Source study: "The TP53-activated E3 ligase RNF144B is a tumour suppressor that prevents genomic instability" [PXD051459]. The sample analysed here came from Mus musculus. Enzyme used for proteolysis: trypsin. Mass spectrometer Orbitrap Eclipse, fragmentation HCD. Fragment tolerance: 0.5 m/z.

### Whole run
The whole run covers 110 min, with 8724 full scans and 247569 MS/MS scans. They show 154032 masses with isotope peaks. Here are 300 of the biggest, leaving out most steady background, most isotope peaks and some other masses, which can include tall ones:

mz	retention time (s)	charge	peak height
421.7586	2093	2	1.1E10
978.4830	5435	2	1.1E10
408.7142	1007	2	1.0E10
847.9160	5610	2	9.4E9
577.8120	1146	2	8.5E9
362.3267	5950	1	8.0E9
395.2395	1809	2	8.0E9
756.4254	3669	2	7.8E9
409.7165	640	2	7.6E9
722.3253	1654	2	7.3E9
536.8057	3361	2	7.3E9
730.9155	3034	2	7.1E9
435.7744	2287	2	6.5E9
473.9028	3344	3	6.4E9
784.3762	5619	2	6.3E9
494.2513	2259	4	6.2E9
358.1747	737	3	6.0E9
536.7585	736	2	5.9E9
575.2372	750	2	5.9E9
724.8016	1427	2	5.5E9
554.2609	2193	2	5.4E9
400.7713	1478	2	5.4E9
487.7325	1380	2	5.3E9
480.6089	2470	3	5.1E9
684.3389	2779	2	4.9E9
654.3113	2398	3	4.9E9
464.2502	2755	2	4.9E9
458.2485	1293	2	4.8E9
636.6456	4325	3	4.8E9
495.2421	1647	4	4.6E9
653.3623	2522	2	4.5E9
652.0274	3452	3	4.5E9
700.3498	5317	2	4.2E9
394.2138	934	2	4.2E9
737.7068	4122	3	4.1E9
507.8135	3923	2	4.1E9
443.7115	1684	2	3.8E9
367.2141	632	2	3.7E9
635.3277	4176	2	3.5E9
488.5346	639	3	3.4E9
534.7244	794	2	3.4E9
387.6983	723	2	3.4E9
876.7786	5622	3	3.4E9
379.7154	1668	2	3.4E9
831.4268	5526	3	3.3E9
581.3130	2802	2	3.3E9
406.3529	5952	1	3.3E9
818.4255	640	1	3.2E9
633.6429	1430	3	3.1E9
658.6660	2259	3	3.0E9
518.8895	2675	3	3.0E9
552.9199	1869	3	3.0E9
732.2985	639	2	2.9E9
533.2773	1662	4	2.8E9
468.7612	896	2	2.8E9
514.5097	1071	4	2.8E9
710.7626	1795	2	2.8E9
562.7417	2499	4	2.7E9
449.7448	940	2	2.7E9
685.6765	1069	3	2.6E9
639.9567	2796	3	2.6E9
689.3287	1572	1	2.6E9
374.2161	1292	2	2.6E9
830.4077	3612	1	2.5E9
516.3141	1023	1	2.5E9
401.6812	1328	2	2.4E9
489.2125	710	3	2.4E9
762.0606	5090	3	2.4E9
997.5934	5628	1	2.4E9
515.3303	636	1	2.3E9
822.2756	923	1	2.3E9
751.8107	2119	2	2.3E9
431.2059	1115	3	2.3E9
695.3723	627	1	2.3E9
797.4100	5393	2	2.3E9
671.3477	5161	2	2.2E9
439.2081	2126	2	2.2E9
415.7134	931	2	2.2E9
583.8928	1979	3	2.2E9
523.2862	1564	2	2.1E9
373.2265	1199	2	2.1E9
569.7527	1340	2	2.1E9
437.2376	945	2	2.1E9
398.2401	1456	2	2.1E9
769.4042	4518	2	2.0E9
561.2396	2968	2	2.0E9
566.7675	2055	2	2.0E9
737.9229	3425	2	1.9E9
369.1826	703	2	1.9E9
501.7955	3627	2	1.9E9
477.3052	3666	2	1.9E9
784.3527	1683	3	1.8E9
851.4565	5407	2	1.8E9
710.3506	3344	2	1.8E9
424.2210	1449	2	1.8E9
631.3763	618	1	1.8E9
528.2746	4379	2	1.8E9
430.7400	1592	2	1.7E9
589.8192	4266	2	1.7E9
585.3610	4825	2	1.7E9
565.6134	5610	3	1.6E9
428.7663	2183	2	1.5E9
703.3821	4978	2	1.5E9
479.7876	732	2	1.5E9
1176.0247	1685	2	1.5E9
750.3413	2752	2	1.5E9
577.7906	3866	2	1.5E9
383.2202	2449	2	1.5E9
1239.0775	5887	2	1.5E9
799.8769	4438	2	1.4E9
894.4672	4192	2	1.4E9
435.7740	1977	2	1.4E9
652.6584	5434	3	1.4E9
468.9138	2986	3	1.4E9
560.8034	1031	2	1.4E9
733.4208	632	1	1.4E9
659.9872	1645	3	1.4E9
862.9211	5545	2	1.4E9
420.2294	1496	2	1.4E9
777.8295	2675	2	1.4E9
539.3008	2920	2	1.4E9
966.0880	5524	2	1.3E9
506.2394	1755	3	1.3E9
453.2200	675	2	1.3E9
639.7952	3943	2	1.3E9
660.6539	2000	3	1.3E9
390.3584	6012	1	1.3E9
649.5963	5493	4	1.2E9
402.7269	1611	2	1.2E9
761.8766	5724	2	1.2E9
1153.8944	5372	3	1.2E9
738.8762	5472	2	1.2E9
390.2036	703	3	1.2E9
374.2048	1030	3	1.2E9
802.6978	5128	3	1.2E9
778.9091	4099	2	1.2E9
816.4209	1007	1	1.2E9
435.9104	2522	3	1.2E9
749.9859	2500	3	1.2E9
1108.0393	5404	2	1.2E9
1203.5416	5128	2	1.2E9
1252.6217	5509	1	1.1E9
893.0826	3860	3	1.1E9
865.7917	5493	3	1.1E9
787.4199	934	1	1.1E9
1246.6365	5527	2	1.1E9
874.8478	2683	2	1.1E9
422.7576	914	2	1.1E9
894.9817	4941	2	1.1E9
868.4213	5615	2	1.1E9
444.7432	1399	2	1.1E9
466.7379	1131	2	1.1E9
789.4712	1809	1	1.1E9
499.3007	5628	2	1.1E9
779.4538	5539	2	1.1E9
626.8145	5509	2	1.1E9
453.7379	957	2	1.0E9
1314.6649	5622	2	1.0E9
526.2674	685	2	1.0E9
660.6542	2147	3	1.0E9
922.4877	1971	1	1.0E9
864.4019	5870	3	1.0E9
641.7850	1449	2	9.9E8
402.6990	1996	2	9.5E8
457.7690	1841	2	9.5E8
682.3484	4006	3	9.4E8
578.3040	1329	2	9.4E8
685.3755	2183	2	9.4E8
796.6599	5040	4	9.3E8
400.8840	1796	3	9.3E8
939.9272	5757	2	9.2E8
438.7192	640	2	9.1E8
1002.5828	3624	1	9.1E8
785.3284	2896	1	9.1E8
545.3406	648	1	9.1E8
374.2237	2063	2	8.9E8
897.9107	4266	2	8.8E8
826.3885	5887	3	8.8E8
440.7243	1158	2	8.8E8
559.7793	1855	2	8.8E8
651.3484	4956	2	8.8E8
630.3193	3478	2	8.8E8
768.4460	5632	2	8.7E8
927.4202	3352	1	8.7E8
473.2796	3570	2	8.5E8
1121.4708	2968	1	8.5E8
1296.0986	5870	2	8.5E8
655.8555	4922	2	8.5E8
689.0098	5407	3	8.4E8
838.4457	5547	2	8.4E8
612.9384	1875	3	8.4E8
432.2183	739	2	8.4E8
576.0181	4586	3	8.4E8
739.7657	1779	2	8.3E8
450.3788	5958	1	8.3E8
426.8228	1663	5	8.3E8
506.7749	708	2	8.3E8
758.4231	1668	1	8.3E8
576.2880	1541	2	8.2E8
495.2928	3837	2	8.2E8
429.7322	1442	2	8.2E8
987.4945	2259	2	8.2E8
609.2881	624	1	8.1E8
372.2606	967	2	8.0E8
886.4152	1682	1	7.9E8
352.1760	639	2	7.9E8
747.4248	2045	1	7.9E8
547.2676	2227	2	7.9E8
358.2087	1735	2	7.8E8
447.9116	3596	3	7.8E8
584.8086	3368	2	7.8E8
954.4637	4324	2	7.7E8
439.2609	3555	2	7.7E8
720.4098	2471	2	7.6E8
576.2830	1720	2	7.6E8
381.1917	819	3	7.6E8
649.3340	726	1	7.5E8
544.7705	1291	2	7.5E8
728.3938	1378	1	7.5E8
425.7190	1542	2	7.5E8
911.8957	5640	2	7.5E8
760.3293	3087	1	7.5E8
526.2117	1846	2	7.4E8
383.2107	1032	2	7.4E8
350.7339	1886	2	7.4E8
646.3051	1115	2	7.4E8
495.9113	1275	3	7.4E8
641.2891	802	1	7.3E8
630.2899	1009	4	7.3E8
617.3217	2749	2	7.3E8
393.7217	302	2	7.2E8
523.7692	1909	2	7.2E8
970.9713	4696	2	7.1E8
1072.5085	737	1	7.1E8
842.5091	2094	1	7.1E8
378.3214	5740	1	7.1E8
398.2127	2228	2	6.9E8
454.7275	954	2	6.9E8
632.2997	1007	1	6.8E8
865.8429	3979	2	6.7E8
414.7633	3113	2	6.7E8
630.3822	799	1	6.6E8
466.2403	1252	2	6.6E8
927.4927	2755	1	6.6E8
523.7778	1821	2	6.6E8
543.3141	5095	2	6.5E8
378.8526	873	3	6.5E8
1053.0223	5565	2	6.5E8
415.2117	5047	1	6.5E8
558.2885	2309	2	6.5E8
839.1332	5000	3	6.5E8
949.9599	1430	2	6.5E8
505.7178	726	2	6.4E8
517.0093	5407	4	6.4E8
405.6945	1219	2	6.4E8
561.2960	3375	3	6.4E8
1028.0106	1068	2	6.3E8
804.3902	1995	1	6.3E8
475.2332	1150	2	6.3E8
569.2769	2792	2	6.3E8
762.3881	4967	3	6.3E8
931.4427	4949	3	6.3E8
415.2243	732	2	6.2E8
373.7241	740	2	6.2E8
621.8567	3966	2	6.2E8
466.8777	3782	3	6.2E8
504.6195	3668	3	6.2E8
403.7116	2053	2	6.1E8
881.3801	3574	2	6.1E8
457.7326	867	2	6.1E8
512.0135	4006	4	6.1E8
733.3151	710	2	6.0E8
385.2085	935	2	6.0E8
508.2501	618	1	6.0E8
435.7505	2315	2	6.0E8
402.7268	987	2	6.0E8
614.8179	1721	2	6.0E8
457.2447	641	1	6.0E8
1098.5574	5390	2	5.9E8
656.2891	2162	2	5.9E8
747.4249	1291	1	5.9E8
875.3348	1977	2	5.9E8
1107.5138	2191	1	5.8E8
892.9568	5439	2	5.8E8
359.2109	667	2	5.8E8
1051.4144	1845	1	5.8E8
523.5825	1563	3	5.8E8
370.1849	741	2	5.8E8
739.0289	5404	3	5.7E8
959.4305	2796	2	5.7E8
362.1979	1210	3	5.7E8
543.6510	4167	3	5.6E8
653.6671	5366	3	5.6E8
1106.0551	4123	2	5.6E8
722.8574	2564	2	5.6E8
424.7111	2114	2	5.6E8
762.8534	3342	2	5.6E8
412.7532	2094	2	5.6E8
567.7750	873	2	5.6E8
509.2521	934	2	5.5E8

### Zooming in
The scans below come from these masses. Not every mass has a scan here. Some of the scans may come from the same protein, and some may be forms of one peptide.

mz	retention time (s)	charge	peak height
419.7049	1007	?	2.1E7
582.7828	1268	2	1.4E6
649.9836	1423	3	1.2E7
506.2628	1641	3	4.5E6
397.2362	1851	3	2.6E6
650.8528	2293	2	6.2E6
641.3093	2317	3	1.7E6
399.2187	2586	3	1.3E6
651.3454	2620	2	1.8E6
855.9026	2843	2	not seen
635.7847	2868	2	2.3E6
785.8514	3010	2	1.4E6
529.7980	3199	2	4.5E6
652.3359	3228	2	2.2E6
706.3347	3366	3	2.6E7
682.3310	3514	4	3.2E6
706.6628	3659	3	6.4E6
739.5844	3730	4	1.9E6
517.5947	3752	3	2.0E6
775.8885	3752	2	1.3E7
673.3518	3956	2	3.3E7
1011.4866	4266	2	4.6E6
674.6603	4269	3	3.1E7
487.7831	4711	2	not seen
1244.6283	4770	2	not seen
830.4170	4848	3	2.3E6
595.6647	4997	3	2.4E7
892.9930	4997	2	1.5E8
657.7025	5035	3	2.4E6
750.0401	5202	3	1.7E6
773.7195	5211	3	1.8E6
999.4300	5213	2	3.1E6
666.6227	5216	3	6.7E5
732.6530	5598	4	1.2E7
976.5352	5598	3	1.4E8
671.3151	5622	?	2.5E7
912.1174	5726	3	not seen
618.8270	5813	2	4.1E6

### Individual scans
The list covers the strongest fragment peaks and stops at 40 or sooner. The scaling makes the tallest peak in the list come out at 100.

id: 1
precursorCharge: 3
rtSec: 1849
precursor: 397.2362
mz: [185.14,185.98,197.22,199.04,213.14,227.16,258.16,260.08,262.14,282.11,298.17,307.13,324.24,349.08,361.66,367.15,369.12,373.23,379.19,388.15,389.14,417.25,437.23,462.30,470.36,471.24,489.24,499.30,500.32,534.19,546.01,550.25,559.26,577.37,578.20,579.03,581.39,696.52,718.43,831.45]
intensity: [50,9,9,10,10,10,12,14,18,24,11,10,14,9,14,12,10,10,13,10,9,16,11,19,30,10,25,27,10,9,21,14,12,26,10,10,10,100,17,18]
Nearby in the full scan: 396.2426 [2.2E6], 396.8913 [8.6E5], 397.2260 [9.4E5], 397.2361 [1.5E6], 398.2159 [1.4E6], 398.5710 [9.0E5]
Explained peaks: a2 at 185.14; b2 at 213.14; y2 at 260.08; b3-H2O at 282.11; y6 2+ at 349.08; y3 at 373.23; y7 2+ at 417.25; y4 at 470.36; y4 13C at 471.24; y9 2+ at 489.24; y10 2+ at 546.01; y6 at 696.52
First choice: VLSGHPEPLLK, 99%

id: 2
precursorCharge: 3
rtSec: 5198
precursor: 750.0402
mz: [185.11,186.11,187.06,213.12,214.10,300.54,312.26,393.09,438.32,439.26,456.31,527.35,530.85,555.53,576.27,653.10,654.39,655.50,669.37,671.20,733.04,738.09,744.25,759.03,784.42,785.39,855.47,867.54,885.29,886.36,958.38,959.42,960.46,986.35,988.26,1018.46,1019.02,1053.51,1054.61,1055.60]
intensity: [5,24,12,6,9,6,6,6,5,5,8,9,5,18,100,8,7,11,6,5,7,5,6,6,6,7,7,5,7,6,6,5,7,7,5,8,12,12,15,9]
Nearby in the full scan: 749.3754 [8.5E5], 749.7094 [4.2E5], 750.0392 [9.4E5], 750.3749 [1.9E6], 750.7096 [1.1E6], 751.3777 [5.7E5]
Explained peaks: a2 at 186.11; b2 at 214.10; b5 at 439.26; y9 2+ at 527.35; y10 2+ at 576.27; b7 at 669.37; b15 2+ at 733.04; p-H2O 3+ at 744.25; y6 at 784.42; y7 at 855.47; b9 at 867.54; y18-H2O 2+ at 960.46; y9 at 1053.51
First choice: NVPAGTEVVC(+57.02)APPTAYIDFAR, 90%

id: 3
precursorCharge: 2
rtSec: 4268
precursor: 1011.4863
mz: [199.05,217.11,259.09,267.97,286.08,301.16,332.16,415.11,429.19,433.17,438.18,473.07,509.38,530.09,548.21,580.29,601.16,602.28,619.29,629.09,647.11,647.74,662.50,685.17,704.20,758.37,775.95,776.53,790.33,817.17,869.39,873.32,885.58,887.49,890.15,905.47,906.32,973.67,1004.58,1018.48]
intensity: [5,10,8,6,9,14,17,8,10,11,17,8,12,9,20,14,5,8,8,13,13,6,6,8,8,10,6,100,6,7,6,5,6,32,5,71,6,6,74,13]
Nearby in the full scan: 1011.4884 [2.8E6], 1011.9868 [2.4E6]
Explained peaks: b2-H2O at 199.05; b2 at 217.11; b3-H2O at 286.08; y3 at 301.16; b4-H2O at 415.11; b4 at 433.17; y4 at 438.18; y5 at 509.38; b5-H2O at 530.09; b5 at 548.21; y6 at 580.29; a6 at 619.29; b6-H2O at 629.09; b6 at 647.11; y7-NH3 at 662.50; b7-H2O or y8-H2O at 758.37; y8 at 776.53; b8-H2O at 887.49; b17 2+ at 890.15; y9 at 905.47; y9 13C at 906.32; y10 at 1004.58; b9 at 1018.48
First choice: DTSEDVEELVEPVAAHGPK, 99%

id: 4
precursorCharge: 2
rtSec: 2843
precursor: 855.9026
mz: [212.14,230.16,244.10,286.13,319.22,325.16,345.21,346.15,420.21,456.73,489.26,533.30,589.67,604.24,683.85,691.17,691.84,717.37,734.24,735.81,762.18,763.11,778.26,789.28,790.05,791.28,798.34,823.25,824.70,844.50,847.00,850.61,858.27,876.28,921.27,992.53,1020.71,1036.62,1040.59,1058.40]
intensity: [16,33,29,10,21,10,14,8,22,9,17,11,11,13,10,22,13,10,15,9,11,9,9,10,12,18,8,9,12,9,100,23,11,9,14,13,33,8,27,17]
Explained peaks: y2-H2O at 244.10; b2 at 286.13; y3 at 319.22; y4 at 420.21; y5 at 533.30; y7 at 691.17; y14 2+ at 791.28; p-H2O 2+ at 847.00; b7 at 921.27; b8 at 1020.71
First choice: ERC(+57.02)PAC(+57.02)FVGTITGDK, 98%

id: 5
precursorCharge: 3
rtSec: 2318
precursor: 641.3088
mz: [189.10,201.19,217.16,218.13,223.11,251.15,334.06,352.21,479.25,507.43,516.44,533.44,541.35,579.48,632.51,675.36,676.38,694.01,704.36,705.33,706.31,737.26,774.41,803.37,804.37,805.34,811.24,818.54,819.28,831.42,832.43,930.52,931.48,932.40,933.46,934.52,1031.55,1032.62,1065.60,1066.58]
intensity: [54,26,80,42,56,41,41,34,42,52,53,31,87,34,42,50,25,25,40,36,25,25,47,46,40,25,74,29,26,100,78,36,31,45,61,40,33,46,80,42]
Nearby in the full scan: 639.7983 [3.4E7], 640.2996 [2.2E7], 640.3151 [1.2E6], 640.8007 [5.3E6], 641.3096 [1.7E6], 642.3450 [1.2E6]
Explained peaks: y12-H2O 2+ at 694.01; y6 at 803.37; y14 2+ at 818.54; b8 at 831.42; y16 2+ at 932.40
First choice: GEVAC(+57.02)ADQSSLHRHTPR picked at isotope +1, 45%; else EAGEMLQAC(+57.02)QKAEEKAK picked at isotope +1, 10%
The evidence is split between these peptides.

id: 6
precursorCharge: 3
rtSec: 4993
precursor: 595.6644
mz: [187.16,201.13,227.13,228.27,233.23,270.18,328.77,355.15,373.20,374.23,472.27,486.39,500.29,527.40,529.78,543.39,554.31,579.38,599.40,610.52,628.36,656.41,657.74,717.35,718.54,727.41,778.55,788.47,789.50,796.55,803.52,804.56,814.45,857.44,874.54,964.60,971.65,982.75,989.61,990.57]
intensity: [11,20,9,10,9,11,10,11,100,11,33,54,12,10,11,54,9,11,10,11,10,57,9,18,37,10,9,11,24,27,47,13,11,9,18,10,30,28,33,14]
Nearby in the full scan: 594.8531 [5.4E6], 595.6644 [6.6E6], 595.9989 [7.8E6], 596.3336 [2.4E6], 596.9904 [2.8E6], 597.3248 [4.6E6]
Explained peaks: b2 at 187.16; y6 2+ or b6 2+ at 328.77; y3 at 373.20; y3 13C at 374.23; y4 at 472.27; y9 2+ at 486.39; b5 at 527.40; y10 2+ at 529.78; y5 at 543.39; a6 at 628.36; y6 or b6 at 656.41; b13 2+ at 657.74; b7 at 727.41; y7 at 803.52; y7 13C at 804.56; b8 at 814.45; y8 at 874.54; y9 at 971.65
First choice: VSVQLEASPAFLAVPEK, 99%

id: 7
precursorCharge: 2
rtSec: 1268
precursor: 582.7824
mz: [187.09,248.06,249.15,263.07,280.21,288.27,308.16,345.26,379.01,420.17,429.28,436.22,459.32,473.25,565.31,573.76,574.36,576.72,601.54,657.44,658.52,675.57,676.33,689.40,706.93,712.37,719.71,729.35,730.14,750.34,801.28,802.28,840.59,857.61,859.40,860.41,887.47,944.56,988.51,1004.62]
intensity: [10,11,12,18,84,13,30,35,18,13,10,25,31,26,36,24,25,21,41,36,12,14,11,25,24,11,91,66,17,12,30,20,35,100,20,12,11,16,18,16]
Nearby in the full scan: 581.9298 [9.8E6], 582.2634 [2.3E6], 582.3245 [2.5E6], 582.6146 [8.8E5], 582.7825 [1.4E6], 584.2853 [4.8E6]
Explained peaks: a2 at 280.21; y2 at 288.27; b2 at 308.16; y3 at 345.26; y7 2+ at 429.28; b3 at 436.22; y4 at 473.25; p-H2O 2+ at 573.76; y5 at 601.54; y6-NH3 at 712.37; y6 at 729.35; y7 at 857.61; b7-H2O at 859.40; y8 at 1004.62
First choice: C(+57.02)FQQQQGLR, 99%

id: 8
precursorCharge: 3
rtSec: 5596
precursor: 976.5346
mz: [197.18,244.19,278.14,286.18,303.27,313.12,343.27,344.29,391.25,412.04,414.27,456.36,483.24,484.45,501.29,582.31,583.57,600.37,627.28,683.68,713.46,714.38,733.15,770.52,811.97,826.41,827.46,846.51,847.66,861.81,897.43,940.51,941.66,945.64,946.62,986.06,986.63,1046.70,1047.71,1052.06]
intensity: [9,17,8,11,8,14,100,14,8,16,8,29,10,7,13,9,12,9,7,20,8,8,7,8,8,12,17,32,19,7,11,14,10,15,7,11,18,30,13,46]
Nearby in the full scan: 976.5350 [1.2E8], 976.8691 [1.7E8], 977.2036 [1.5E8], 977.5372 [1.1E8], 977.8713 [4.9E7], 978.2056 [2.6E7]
Explained peaks: b3 at 286.18; y3 at 343.27; b4 at 414.27; y4 at 456.36; b5-H2O at 483.24; b5 at 501.29; b6-H2O at 582.31; b6 at 600.37; b7 at 713.46; b14 2+ at 770.52; b8 at 826.41; y7 at 846.51; y7 13C at 847.66; b9-NH3 at 940.51; y8 at 945.64; y8 13C at 946.62; y18 2+ at 986.06; y9 at 1046.70; y9 13C at 1047.71; y19 2+ at 1052.06
First choice: AVDQSVLLMRPEAELSAATVYNLLPVK, 99%

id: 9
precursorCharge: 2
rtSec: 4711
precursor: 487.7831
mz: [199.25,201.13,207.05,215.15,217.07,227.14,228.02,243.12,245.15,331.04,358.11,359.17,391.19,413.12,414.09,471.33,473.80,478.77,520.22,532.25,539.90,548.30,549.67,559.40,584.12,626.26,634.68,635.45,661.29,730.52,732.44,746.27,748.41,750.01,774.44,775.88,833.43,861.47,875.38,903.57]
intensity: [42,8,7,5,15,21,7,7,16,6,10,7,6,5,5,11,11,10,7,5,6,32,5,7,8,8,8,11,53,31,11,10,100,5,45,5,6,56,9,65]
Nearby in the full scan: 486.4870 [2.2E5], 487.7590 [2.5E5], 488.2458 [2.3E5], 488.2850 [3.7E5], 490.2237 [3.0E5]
Explained peaks: a2 at 199.25; b2 at 227.14; y3 at 391.19; p-H2O 2+ at 478.77; y4 at 520.22; y5 at 635.45; y6 at 748.41; y7 at 861.47
First choice: ILLDELMK, 99%

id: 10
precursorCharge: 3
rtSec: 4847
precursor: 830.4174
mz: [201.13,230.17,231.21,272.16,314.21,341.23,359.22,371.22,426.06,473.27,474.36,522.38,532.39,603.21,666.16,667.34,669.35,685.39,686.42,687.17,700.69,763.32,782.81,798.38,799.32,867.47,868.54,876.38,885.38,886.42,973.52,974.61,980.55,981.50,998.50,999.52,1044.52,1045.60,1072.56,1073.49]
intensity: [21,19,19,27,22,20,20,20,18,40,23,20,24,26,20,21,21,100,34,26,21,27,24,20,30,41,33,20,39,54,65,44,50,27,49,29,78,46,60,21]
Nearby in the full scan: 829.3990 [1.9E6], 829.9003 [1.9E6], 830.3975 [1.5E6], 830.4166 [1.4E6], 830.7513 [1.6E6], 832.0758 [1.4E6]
Explained peaks: y3-H2O at 341.23; y3 at 359.22; y4 at 473.27; b5 at 522.38; y6-H2O at 667.34; b6 at 669.35; y6 at 685.39; y6 13C at 686.42; b7 at 798.38; y7 at 799.32; b8-H2O at 867.47; b8 at 885.38; y8 at 886.42; y9 at 973.52; y9 13C at 974.61; b9-H2O at 980.55; b9-H2O 13C at 981.50; b9 at 998.50; b9 13C at 999.52; y10 at 1044.52; y10 13C at 1045.60
First choice: LAHSLFESIMSTQASSNPN(+0.98)NVLK, 65%; else LAHSLFESIMSTQASSNPNN(+0.98)VLK, 30%
Too few site-determining ions to place the modification firmly.

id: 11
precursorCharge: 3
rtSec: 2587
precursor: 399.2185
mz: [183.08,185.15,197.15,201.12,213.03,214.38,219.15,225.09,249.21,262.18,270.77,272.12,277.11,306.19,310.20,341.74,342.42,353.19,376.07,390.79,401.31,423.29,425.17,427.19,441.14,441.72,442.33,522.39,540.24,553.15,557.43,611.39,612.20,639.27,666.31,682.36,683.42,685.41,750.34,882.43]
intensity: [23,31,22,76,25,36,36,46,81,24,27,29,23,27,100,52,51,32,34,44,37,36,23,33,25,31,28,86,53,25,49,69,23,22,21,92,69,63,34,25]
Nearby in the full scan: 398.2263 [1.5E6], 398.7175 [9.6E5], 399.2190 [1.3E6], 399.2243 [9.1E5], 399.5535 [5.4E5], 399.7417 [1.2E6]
Explained peaks: b2-H2O at 183.08; b2 at 201.12; y4 2+ at 270.77; y2-H2O at 272.12; y5 2+ at 306.19; y6 2+ at 341.74; b4 at 401.31; y3 at 427.19; y8 2+ at 441.72; y4 at 540.24; y5 at 611.39; y5 13C at 612.20; y6 at 682.36; y8 at 882.43
First choice: EAISLAALHDR, 99%

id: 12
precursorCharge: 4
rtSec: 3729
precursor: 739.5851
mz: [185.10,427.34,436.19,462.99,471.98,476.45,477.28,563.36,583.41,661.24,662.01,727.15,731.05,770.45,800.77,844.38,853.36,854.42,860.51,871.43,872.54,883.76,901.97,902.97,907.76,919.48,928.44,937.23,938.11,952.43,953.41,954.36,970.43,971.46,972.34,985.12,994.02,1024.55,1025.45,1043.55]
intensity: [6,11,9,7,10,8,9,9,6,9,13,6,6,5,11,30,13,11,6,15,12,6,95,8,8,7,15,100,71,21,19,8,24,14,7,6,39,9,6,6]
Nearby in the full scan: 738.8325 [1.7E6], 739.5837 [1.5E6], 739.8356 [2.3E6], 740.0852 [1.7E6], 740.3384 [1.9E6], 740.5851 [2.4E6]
Explained peaks: b2-NH3 at 185.10; b8 2+ at 436.19; y14 3+ at 563.36; y5-H2O at 661.24; y11 2+ at 662.01; b7 at 770.45; y13 2+ at 800.77; y14 2+ at 844.38; b8-H2O at 853.36; b8 at 871.43; y16 2+ at 937.23; b9-H2O at 952.43; b9 at 970.43; b9 13C at 971.46
First choice: NSVC(+57.02)HTATVIANSFMHC(+57.02)GTTSDQ(+0.98)FLR, 25%; else NSVC(+57.02)HTATVIAN(+0.98)SFMHC(+57.02)GTTSDQFLR, 15%
Too few site-determining ions to place the modification firmly.

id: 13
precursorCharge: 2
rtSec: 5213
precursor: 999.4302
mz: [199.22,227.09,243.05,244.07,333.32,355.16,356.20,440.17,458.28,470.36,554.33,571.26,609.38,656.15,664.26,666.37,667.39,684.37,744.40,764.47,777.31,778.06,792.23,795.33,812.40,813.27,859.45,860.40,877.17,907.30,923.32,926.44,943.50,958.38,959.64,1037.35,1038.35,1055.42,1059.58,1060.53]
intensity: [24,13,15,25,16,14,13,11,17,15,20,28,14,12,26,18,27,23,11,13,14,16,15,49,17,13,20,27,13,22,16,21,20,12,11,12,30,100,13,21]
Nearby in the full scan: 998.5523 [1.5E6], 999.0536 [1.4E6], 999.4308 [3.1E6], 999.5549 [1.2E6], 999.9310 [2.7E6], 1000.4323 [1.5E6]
Explained peaks: b4-H2O at 440.17; b4 at 458.28; b5-NH3 at 554.33; b5 at 571.26; b6-H2O at 666.37; b6-NH3 at 667.39; b6 at 684.37; y7-H2O at 777.31; y7 at 795.33; b7 at 812.40; b8-NH3 at 926.44; b8 at 943.50; y8 at 958.38; y9-NH3 at 1038.35; y9 at 1055.42
First choice: NTQNLLQMPYGC(+57.02)GEQNM, 90%

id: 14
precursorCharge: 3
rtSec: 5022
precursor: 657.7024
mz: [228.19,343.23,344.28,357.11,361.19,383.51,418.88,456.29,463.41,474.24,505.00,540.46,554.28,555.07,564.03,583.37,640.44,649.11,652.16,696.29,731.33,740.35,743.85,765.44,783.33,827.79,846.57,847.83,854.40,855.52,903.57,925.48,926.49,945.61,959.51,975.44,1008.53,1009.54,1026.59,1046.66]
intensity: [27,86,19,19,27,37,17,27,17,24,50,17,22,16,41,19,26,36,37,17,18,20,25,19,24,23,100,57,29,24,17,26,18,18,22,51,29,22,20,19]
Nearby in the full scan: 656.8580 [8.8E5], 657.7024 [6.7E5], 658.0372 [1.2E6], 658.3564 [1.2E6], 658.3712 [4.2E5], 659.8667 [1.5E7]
Relative to scan 8, the neutral mass is about 956.50 Da lighter. Shared peaks include that scan's y3, y4, y7, y8 and y9.
Explained peaks: y2-H2O at 228.19; y3 at 343.23; y4 at 456.29; b9 2+ at 463.41; b10-H2O 2+ at 505.00; b11-H2O 2+ at 554.28; b5 at 583.37; b6 at 696.29; b7-H2O at 765.44; b7 at 783.33; y7 at 846.57; b8 at 854.40; b9 at 925.48; b9 13C at 926.49; y8 at 945.61; b10-H2O at 1008.53; b10-H2O 13C at 1009.54; b10 at 1026.59; y9 at 1046.66
First choice: RPEAELSAATVYNLLPVK, 99%

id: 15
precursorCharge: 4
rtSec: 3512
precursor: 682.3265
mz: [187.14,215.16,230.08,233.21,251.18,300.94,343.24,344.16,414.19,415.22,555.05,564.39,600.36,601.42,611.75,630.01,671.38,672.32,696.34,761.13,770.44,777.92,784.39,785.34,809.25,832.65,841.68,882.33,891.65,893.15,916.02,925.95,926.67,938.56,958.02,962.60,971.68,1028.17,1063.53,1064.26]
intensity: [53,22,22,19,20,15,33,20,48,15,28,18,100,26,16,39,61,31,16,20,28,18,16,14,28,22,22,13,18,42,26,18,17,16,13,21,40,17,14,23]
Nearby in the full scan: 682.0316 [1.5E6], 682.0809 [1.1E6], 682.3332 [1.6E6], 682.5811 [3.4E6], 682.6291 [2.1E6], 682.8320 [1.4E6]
Explained peaks: b2-H2O at 233.21; b2 at 251.18; y5 2+ at 300.94; y3 at 343.24; y4 at 414.19; y4 13C at 415.22; y5 at 600.36; y5 13C at 601.42; y6 at 671.38; y7 at 784.39; b15 2+ at 841.68; b17 2+ at 971.68; y19 2+ at 1028.17; b19 2+ at 1064.26
First choice: LHQ(+0.98)EYVPSAHLSGTC(+57.02)TC(+57.02)LAWAPAR, 55%; else LHQEYVPSAHLSGTC(+57.02)TC(+57.02)LAWAPAR picked at isotope +1, 15%
The extra dalton could be deamidation or an isotope peak.

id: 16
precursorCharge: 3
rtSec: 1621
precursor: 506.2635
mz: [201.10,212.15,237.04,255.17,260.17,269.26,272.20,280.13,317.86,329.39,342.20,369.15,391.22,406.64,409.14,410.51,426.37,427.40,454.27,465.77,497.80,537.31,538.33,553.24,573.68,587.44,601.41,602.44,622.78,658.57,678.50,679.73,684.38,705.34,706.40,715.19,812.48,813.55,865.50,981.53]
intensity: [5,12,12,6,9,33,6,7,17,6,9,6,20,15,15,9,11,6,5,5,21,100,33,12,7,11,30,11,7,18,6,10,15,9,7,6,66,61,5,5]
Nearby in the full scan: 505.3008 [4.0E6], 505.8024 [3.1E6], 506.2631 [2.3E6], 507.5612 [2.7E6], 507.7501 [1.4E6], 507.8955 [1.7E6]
Explained peaks: b2 at 237.04; y2 at 260.17; b5 2+ at 269.26; b6 2+ at 317.86; b4-H2O at 391.22; y7 2+ at 406.64; b4 at 409.14; b5 at 537.31; b5 13C at 538.33; y5 at 601.41; y5 13C at 602.44; b7 at 705.34; y6 at 715.19; y7 at 812.48; y8-H2O at 865.50
First choice: HVTAQPAPNPEDLK, 99%

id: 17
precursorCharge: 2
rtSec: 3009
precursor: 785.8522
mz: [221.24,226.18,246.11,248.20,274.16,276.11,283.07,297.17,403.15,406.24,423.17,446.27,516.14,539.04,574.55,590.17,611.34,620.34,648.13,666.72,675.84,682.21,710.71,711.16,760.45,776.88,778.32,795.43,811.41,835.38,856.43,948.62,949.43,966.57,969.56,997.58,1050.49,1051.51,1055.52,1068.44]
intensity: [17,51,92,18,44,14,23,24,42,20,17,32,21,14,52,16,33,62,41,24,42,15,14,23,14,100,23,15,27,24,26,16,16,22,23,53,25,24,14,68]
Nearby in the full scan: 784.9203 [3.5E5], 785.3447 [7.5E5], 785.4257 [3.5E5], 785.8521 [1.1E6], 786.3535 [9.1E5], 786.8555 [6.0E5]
Explained peaks: y2 at 221.24; a2 at 246.11; b2 at 274.16; b3 at 403.15; b7 2+ at 406.24; y4 at 446.27; b4 at 516.14; y6 at 574.55; b13 2+ at 675.84; y8 at 760.45; p-H2O 2+ at 776.88; b7 at 811.41; b9 at 997.58; b10-H2O at 1050.49; y11 at 1055.52; b10 at 1068.44
First choice: C(+57.02)LELGHTGEAGPQAM, 99%

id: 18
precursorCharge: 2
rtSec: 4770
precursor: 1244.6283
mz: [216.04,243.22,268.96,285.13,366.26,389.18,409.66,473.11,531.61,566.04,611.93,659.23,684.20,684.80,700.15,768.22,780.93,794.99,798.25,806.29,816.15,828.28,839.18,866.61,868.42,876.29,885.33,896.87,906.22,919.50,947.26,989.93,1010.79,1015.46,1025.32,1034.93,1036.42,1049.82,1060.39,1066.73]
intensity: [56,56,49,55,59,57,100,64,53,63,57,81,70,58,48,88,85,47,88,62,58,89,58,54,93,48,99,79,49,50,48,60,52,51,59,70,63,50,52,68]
Explained peaks: y4 at 473.11; y6 at 684.20; y7 or b7 at 798.25; y8 or b8 at 885.33
First choice: LAHSLFESIMSTQASSNPNNVLK, 90%

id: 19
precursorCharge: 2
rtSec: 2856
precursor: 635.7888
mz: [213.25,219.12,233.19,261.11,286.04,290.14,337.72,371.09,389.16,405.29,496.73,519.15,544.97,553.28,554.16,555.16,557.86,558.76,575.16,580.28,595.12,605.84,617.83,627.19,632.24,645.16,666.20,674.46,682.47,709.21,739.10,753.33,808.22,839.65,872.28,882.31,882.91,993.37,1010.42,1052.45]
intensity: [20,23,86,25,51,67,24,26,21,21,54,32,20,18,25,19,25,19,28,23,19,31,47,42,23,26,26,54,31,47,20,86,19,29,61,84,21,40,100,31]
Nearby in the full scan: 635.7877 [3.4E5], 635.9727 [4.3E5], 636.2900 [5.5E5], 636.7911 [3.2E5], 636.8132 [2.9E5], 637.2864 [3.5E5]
Explained peaks: a2 at 233.19; b2 at 261.11; y2 at 290.14; b3-H2O at 371.09; b3 at 389.16; y3 at 405.29; y4 at 519.15; y9-H2O 2+ at 553.28; p-H2O 2+ at 627.19; y5 at 666.20; y6 at 753.33; y7 at 882.31; y8 at 1010.42
First choice: FLQESFNN(+0.98)DR, 95%

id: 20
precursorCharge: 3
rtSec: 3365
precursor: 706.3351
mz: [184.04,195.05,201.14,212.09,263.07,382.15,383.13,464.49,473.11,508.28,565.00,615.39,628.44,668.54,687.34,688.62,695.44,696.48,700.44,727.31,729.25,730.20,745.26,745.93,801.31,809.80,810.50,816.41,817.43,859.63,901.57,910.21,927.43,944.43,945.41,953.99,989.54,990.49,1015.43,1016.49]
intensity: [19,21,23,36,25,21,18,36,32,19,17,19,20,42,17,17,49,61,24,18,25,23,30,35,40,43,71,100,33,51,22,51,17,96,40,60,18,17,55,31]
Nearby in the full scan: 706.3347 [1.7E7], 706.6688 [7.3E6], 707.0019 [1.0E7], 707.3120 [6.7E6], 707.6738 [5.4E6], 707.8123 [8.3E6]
Explained peaks: a2 at 184.04; b2-NH3 at 195.05; b2 at 212.09; b4-H2O or y3-NH3 at 382.15; y12 3+ at 464.49; y9 2+ at 508.28; y10 2+ at 565.00; y5 at 615.39; y18 3+ at 668.54; p-H2O 3+ at 700.44; b7 at 727.31; y6 at 729.25; y13 2+ at 745.26; y14 2+ at 809.80; y7 at 816.41; y7 13C at 817.43; y15 2+ at 859.63; y16 2+ at 910.21; y8-NH3 at 927.43; y8 at 944.43; y8 13C at 945.41; b9 at 989.54; y9 at 1015.43; y9 13C at 1016.49
First choice: NPSTVEVFDLAQSNSEHSR, 99%

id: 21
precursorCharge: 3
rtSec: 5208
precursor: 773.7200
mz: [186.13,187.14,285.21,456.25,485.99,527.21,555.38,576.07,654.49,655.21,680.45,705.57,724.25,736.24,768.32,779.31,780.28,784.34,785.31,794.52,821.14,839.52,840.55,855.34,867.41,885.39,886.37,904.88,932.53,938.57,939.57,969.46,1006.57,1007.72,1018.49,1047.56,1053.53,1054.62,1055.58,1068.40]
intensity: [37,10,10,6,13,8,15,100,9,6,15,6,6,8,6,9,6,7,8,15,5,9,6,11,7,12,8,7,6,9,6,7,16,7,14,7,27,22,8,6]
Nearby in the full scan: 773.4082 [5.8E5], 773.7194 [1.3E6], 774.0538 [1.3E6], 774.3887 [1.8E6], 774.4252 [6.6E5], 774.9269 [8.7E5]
Compared with scan 2, the neutral mass is about 71.04 Da heavier. The peaks in common include that scan's y6, y9 and y10 2+. Shifted by that mass: scan 2's b2 to 285.21 (b3 here), b9 to 938.57 (b10 here).
Explained peaks: b2 at 186.13; b3 at 285.21; y10 2+ at 576.07; y6 at 784.34; b9 at 839.52; y7 or y15 2+ at 855.34; b10 at 938.57; y18 2+ at 969.46; y19 2+ at 1018.49; y9 at 1053.53; y9 13C at 1054.62
First choice: ANVPAGTEVVC(+57.02)APPTAYIDFAR, 90%

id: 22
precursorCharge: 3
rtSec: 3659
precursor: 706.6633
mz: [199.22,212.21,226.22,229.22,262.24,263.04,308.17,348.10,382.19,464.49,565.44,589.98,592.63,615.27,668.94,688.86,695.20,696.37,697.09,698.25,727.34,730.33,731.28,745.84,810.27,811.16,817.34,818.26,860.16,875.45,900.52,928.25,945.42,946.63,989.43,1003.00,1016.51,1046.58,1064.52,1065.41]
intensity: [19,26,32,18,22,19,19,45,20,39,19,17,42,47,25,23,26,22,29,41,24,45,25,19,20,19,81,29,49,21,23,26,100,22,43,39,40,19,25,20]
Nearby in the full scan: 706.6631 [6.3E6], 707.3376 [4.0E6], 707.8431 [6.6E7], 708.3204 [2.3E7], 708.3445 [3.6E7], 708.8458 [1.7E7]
Against scan 20, this peptide measures about 0.98 Da heavier. Recurring here: that scan's b2, b7, b9, y5, y10 2+, y14 2+ and y18 3+.
Explained peaks: b2 at 212.21; y2 at 262.24; y5 2+ at 308.17; b4-H2O or y3-NH3 at 382.19; y10 2+ at 565.44; y5 at 615.27; y18 3+ at 668.94; b13 2+ at 695.20; b7 at 727.34; y6 at 730.33; y6 13C at 731.28; y13 2+ at 745.84; y14 2+ at 810.27; y7 at 817.34; y7 13C at 818.26; y15 2+ at 860.16; y8 at 945.42; b9 at 989.43; y9 at 1016.51
First choice: NPSTVEVFDLAQSN(+0.98)SEHSR, 98%

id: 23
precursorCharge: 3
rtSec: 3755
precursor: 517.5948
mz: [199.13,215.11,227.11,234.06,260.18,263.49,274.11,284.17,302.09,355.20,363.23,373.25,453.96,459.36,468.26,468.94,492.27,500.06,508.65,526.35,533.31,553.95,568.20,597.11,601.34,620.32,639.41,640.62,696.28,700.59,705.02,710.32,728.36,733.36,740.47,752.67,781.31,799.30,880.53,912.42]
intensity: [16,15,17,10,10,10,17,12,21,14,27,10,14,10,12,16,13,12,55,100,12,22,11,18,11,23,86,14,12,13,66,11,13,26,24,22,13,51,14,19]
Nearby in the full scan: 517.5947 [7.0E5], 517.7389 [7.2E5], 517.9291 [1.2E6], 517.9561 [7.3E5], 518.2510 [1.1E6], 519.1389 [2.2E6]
Explained peaks: a2 at 215.11; y3 at 363.23; y4 at 526.35; y10 2+ at 553.95; y5 at 639.41; b7-H2O at 710.32; b7 at 728.36; b8 at 799.30; y8 at 880.53; b9 at 912.42
First choice: ELSDPEGAIIYTSR, 99%

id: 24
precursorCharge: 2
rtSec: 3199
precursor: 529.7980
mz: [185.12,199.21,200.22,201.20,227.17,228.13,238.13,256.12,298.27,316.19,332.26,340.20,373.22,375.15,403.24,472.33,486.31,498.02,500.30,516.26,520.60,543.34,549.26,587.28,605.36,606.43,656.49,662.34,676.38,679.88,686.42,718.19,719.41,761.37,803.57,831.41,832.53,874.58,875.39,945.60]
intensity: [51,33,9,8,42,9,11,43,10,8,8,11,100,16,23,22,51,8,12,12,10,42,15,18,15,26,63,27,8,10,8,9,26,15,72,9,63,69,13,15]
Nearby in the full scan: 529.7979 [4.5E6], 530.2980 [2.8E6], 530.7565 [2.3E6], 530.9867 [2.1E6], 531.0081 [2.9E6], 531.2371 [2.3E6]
Against scan 6, the neutral mass is about 726.39 Da lighter. Shared peaks include that scan's y3, y4, y5, y7, y8 and y9 2+.
Explained peaks: b2 at 185.12; b3-H2O at 238.13; b3 at 256.12; y3 at 373.22; a4 at 375.15; b4 at 403.24; y4 at 472.33; y9 2+ at 486.31; b5 at 516.26; y5 at 543.34; b6 at 587.28; y6 at 656.49; b7 at 686.42; y7 at 803.57; y8 at 874.58; y8 13C at 875.39
First choice: SPAFLAVPEK, 99%

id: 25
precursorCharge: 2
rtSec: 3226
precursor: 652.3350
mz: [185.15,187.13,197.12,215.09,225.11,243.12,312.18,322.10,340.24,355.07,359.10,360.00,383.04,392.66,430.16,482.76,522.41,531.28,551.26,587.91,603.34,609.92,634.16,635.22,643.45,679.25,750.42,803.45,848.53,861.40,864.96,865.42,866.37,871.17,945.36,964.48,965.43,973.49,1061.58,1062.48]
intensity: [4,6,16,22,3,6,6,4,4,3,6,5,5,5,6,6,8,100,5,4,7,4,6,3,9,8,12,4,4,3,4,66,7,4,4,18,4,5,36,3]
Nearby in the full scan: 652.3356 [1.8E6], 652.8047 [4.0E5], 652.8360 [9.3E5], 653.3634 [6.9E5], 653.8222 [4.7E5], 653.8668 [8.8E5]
Explained peaks: nothing assigned
First choice: no peptide assigned

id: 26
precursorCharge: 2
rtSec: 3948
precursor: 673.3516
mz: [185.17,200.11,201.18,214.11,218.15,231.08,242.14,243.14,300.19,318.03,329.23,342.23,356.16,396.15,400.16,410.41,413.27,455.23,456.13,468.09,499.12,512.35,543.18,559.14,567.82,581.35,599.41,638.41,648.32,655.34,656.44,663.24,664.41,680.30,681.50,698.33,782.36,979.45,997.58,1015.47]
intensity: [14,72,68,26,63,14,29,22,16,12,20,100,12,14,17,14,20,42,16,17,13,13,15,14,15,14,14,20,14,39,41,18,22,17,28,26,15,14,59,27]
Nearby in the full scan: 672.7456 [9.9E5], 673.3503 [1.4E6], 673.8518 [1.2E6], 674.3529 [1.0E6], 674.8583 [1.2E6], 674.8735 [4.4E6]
Explained peaks: y2-H2O at 200.11; b2 at 214.11; y2 at 218.15; b3 at 342.23; y4-H2O at 400.16; b4 at 455.23; b4 13C at 456.13; b5 at 512.35; b6-H2O at 581.35; b6 at 599.41; y6 at 648.32; p-H2O 2+ at 664.41; b7-H2O at 680.30; b7 at 698.33; b8-NH3 at 782.36; b10 at 1015.47
First choice: VNQIGSVTESLQA, 65%; else VNQIGSVTESIQA, 30%
Leucine and isoleucine cannot be told apart here.

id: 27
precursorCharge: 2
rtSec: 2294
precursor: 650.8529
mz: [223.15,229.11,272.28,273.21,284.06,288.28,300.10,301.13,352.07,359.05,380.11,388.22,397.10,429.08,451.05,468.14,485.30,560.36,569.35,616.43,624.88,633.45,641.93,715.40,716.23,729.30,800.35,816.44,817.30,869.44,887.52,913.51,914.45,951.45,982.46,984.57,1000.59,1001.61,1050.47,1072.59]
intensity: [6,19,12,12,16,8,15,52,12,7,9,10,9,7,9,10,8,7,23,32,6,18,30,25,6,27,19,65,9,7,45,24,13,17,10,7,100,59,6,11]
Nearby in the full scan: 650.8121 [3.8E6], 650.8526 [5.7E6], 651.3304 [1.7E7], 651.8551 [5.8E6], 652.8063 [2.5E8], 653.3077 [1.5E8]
Explained peaks: b3 at 229.11; y2 at 288.28; b4 at 300.10; b5-NH3 at 397.10; b6-NH3 at 468.14; b6 at 485.30; y5 at 616.43; p-H2O 2+ at 641.93; y6 at 715.40; y6 13C at 716.23; y7 at 816.44; y7 13C at 817.30; y8-H2O at 869.44; y8 at 887.52; b10 at 914.45; y9-NH3 at 984.57; y9 at 1001.61; y10 at 1072.59
First choice: GGNANATVTQVLR, 99%

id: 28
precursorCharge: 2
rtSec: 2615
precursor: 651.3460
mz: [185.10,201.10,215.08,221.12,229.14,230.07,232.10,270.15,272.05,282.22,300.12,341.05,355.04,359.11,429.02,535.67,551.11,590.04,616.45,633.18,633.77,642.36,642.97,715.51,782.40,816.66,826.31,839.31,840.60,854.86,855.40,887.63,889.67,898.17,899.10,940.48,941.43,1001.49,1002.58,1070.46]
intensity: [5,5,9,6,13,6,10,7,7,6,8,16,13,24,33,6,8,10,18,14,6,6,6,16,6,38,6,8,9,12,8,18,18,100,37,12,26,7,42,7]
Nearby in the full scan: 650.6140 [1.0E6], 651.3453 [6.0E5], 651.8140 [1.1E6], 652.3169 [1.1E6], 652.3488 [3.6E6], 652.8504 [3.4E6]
Against scan 27, this peptide measures about 0.99 Da heavier. The peaks in common include that scan's b3, b4, y5, y6, y7 and y8.
Explained peaks: a3 at 201.10; b3 at 229.14; y2-H2O at 270.15; a4 at 272.05; b4-H2O at 282.22; b4 at 300.12; y5 at 616.45; p-H2O 2+ at 642.36; y6 at 715.51; y7 at 816.66; y8 at 887.63; y9 at 1002.58
First choice: GGNAN(+0.98)ATVTQVLR, 95%

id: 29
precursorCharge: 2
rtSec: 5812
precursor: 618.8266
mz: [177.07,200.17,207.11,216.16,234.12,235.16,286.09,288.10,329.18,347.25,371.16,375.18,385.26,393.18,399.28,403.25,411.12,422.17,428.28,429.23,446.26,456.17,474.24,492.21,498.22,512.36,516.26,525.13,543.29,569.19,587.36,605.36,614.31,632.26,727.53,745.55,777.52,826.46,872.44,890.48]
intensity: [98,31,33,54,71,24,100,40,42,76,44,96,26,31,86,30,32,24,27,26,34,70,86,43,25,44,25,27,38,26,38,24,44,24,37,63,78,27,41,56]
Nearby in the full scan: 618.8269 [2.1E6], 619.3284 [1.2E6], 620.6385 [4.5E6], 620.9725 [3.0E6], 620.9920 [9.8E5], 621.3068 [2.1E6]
Explained peaks: y2 at 177.07; y3 at 234.12; y4 at 347.25; b4-H2O at 375.18; b4 at 393.18; b5-H2O at 474.24; b5 at 492.21; b6-H2O at 587.36; b6 at 605.36; y7 at 632.26; y8 at 745.55; b8 at 777.52; y9-H2O at 826.46; b9-H2O at 872.44; b9 at 890.48
First choice: ASFSVLGDILGSA, 99%

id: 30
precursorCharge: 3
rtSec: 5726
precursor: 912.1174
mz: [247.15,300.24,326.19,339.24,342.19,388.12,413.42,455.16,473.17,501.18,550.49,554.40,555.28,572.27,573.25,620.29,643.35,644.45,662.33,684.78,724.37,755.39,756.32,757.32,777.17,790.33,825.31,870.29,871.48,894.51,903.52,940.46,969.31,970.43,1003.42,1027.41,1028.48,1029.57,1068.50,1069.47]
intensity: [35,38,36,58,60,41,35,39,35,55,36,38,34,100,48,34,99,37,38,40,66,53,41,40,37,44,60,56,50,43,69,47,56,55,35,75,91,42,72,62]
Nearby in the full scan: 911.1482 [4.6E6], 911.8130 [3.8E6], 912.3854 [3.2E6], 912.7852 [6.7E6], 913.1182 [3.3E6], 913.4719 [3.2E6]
Explained peaks: b3 at 342.19; y13 2+ or b12 2+ at 684.78; y6 at 724.37; y7 at 825.31; y16 2+ at 870.29; y8 at 940.46; y9 or y19 2+ at 1027.41
First choice: MPIPELDLSELEGLGLSDTPTYESK, 90%

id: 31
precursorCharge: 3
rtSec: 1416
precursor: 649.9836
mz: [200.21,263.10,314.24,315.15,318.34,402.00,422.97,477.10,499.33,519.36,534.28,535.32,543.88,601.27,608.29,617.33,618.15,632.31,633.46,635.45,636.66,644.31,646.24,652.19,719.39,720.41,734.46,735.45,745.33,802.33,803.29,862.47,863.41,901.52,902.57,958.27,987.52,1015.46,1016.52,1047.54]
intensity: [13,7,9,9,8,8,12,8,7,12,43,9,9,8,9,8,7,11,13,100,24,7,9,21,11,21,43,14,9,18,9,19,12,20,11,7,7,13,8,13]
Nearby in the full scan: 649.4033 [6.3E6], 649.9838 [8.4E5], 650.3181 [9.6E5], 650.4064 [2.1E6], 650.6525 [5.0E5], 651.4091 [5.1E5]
Explained peaks: y6 2+ at 318.34; b8 2+ at 402.00; y5 at 534.28; y5 13C at 535.32; b12 2+ at 543.88; y6-H2O at 617.33; y6 at 635.45; p-H2O 3+ at 644.31; b6 at 646.24; y14 2+ at 652.19; y7 at 734.46; y7 13C at 735.45; b7 at 745.33; b8 at 802.33; b8 13C at 803.29; y8 at 862.47; y8 13C at 863.41; b9 or y19-H2O 2+ at 901.52; a11 at 987.52; b11 at 1015.46; b11 13C at 1016.52; y11 at 1047.54
First choice: KEDGSEVGVGGAQVTGSNTR, 99%

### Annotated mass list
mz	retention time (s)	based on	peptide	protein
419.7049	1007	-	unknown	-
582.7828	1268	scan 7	C(+57.02)FQQQQGLR	Pfas
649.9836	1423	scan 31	KEDGSEVGVGGAQVTGSNTR	Cul3
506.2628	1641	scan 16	HVTAQPAPNPEDLK	A2M of Bos taurus, a contaminant
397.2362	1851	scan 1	VLSGHPEPLLK	Topbp1
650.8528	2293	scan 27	GGNANATVTQVLR	Rpf2
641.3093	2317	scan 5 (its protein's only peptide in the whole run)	GEVAC(+57.02)ADQSSLHRHTPR picked at isotope +1 (only a guess)	Invs, if the peptide is right (rests on one peptide)
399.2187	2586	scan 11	EAISLAALHDR	Pfas
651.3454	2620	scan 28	GGNAN(+0.98)ATVTQVLR	Rpf2
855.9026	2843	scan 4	ERC(+57.02)PAC(+57.02)FVGTITGDK	Pfas
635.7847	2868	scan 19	FLQESFNN(+0.98)DR	Cul3
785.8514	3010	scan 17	C(+57.02)LELGHTGEAGPQAM	Pfas
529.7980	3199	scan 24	SPAFLAVPEK	A2M of Bos taurus, a contaminant
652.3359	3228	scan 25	unknown	-
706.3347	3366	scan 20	NPSTVEVFDLAQSNSEHSR	Pfas
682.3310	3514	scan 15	LHQ(+0.98)EYVPSAHLSGTC(+57.02)TC(+57.02)LAWAPAR (uncertain)	Wdr43, if the peptide is right
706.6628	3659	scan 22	NPSTVEVFDLAQSN(+0.98)SEHSR	Pfas
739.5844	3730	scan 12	NSVC(+57.02)HTATVIANSFMHC(+57.02)GTTSDQ(+0.98)FLR (only a guess)	Psmd1, if the peptide is right
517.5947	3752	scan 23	ELSDPEGAIIYTSR	Pfas
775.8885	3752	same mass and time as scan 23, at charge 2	ELSDPEGAIIYTSR	Pfas
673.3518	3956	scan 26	VNQIGSVTESLQA (I or L uncertain)	Eno1 (or a close relative)
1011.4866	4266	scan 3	DTSEDVEELVEPVAAHGPK	Psmd1
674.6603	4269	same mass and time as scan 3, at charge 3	DTSEDVEELVEPVAAHGPK	Psmd1
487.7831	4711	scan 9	ILLDELMK	Lrrk2
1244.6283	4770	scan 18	LAHSLFESIMSTQASSNPNNVLK	Pfas
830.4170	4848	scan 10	LAHSLFESIMSTQASSNPN(+0.98)NVLK (site uncertain)	Pfas
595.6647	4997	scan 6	VSVQLEASPAFLAVPEK	A2M of Bos taurus, a contaminant
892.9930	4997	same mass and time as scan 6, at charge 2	VSVQLEASPAFLAVPEK	A2M of Bos taurus, a contaminant
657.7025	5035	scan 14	RPEAELSAATVYNLLPVK	A2M of Bos taurus, a contaminant
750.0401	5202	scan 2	NVPAGTEVVC(+57.02)APPTAYIDFAR	Tpi1
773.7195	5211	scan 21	ANVPAGTEVVC(+57.02)APPTAYIDFAR	Tpi1
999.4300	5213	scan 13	NTQNLLQMPYGC(+57.02)GEQNM	A2M of Bos taurus, a contaminant
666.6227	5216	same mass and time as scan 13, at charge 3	NTQNLLQMPYGC(+57.02)GEQNM	A2M of Bos taurus, a contaminant
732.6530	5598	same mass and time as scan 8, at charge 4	AVDQSVLLMRPEAELSAATVYNLLPVK	A2M of Bos taurus, a contaminant
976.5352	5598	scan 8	AVDQSVLLMRPEAELSAATVYNLLPVK	A2M of Bos taurus, a contaminant
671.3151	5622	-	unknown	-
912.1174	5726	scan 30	MPIPELDLSELEGLGLSDTPTYESK	Mllt11
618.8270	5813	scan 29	ASFSVLGDILGSA	A2M of Bos taurus, a contaminant

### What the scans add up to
- Scans 2 and 21: 2 peptides of Triosephosphate isomerase (Tpi1, P17751). These scans cover residues 32-53 of its 249 residues.
- Scans 4, 7, 10, 11, 17, 18, 20, 22 and 23: 7 peptides of Phosphoribosylformylglycinamidine synthase (Pfas, Q5SUR0). These scans cover residues 138-148, 213-231, 246-268, 294-302, 528-541, 582-596 and 974-988 of its 1337 residues.
- Scans 6, 8, 13, 14, 16, 24 and 29: 7 peptides of Alpha-2-macroglobulin (A2M, Q7SIH1, Bos taurus), a common contaminant. These scans cover residues 599-625, 826-842, 983-995, 998-1014 and 1253-1266 of its 1510 residues.
- Scans 19 and 31: 2 peptides of Cullin-3 (Cul3, Q9JLV5). These scans cover residues 355-364 and 569-588 of its 768 residues.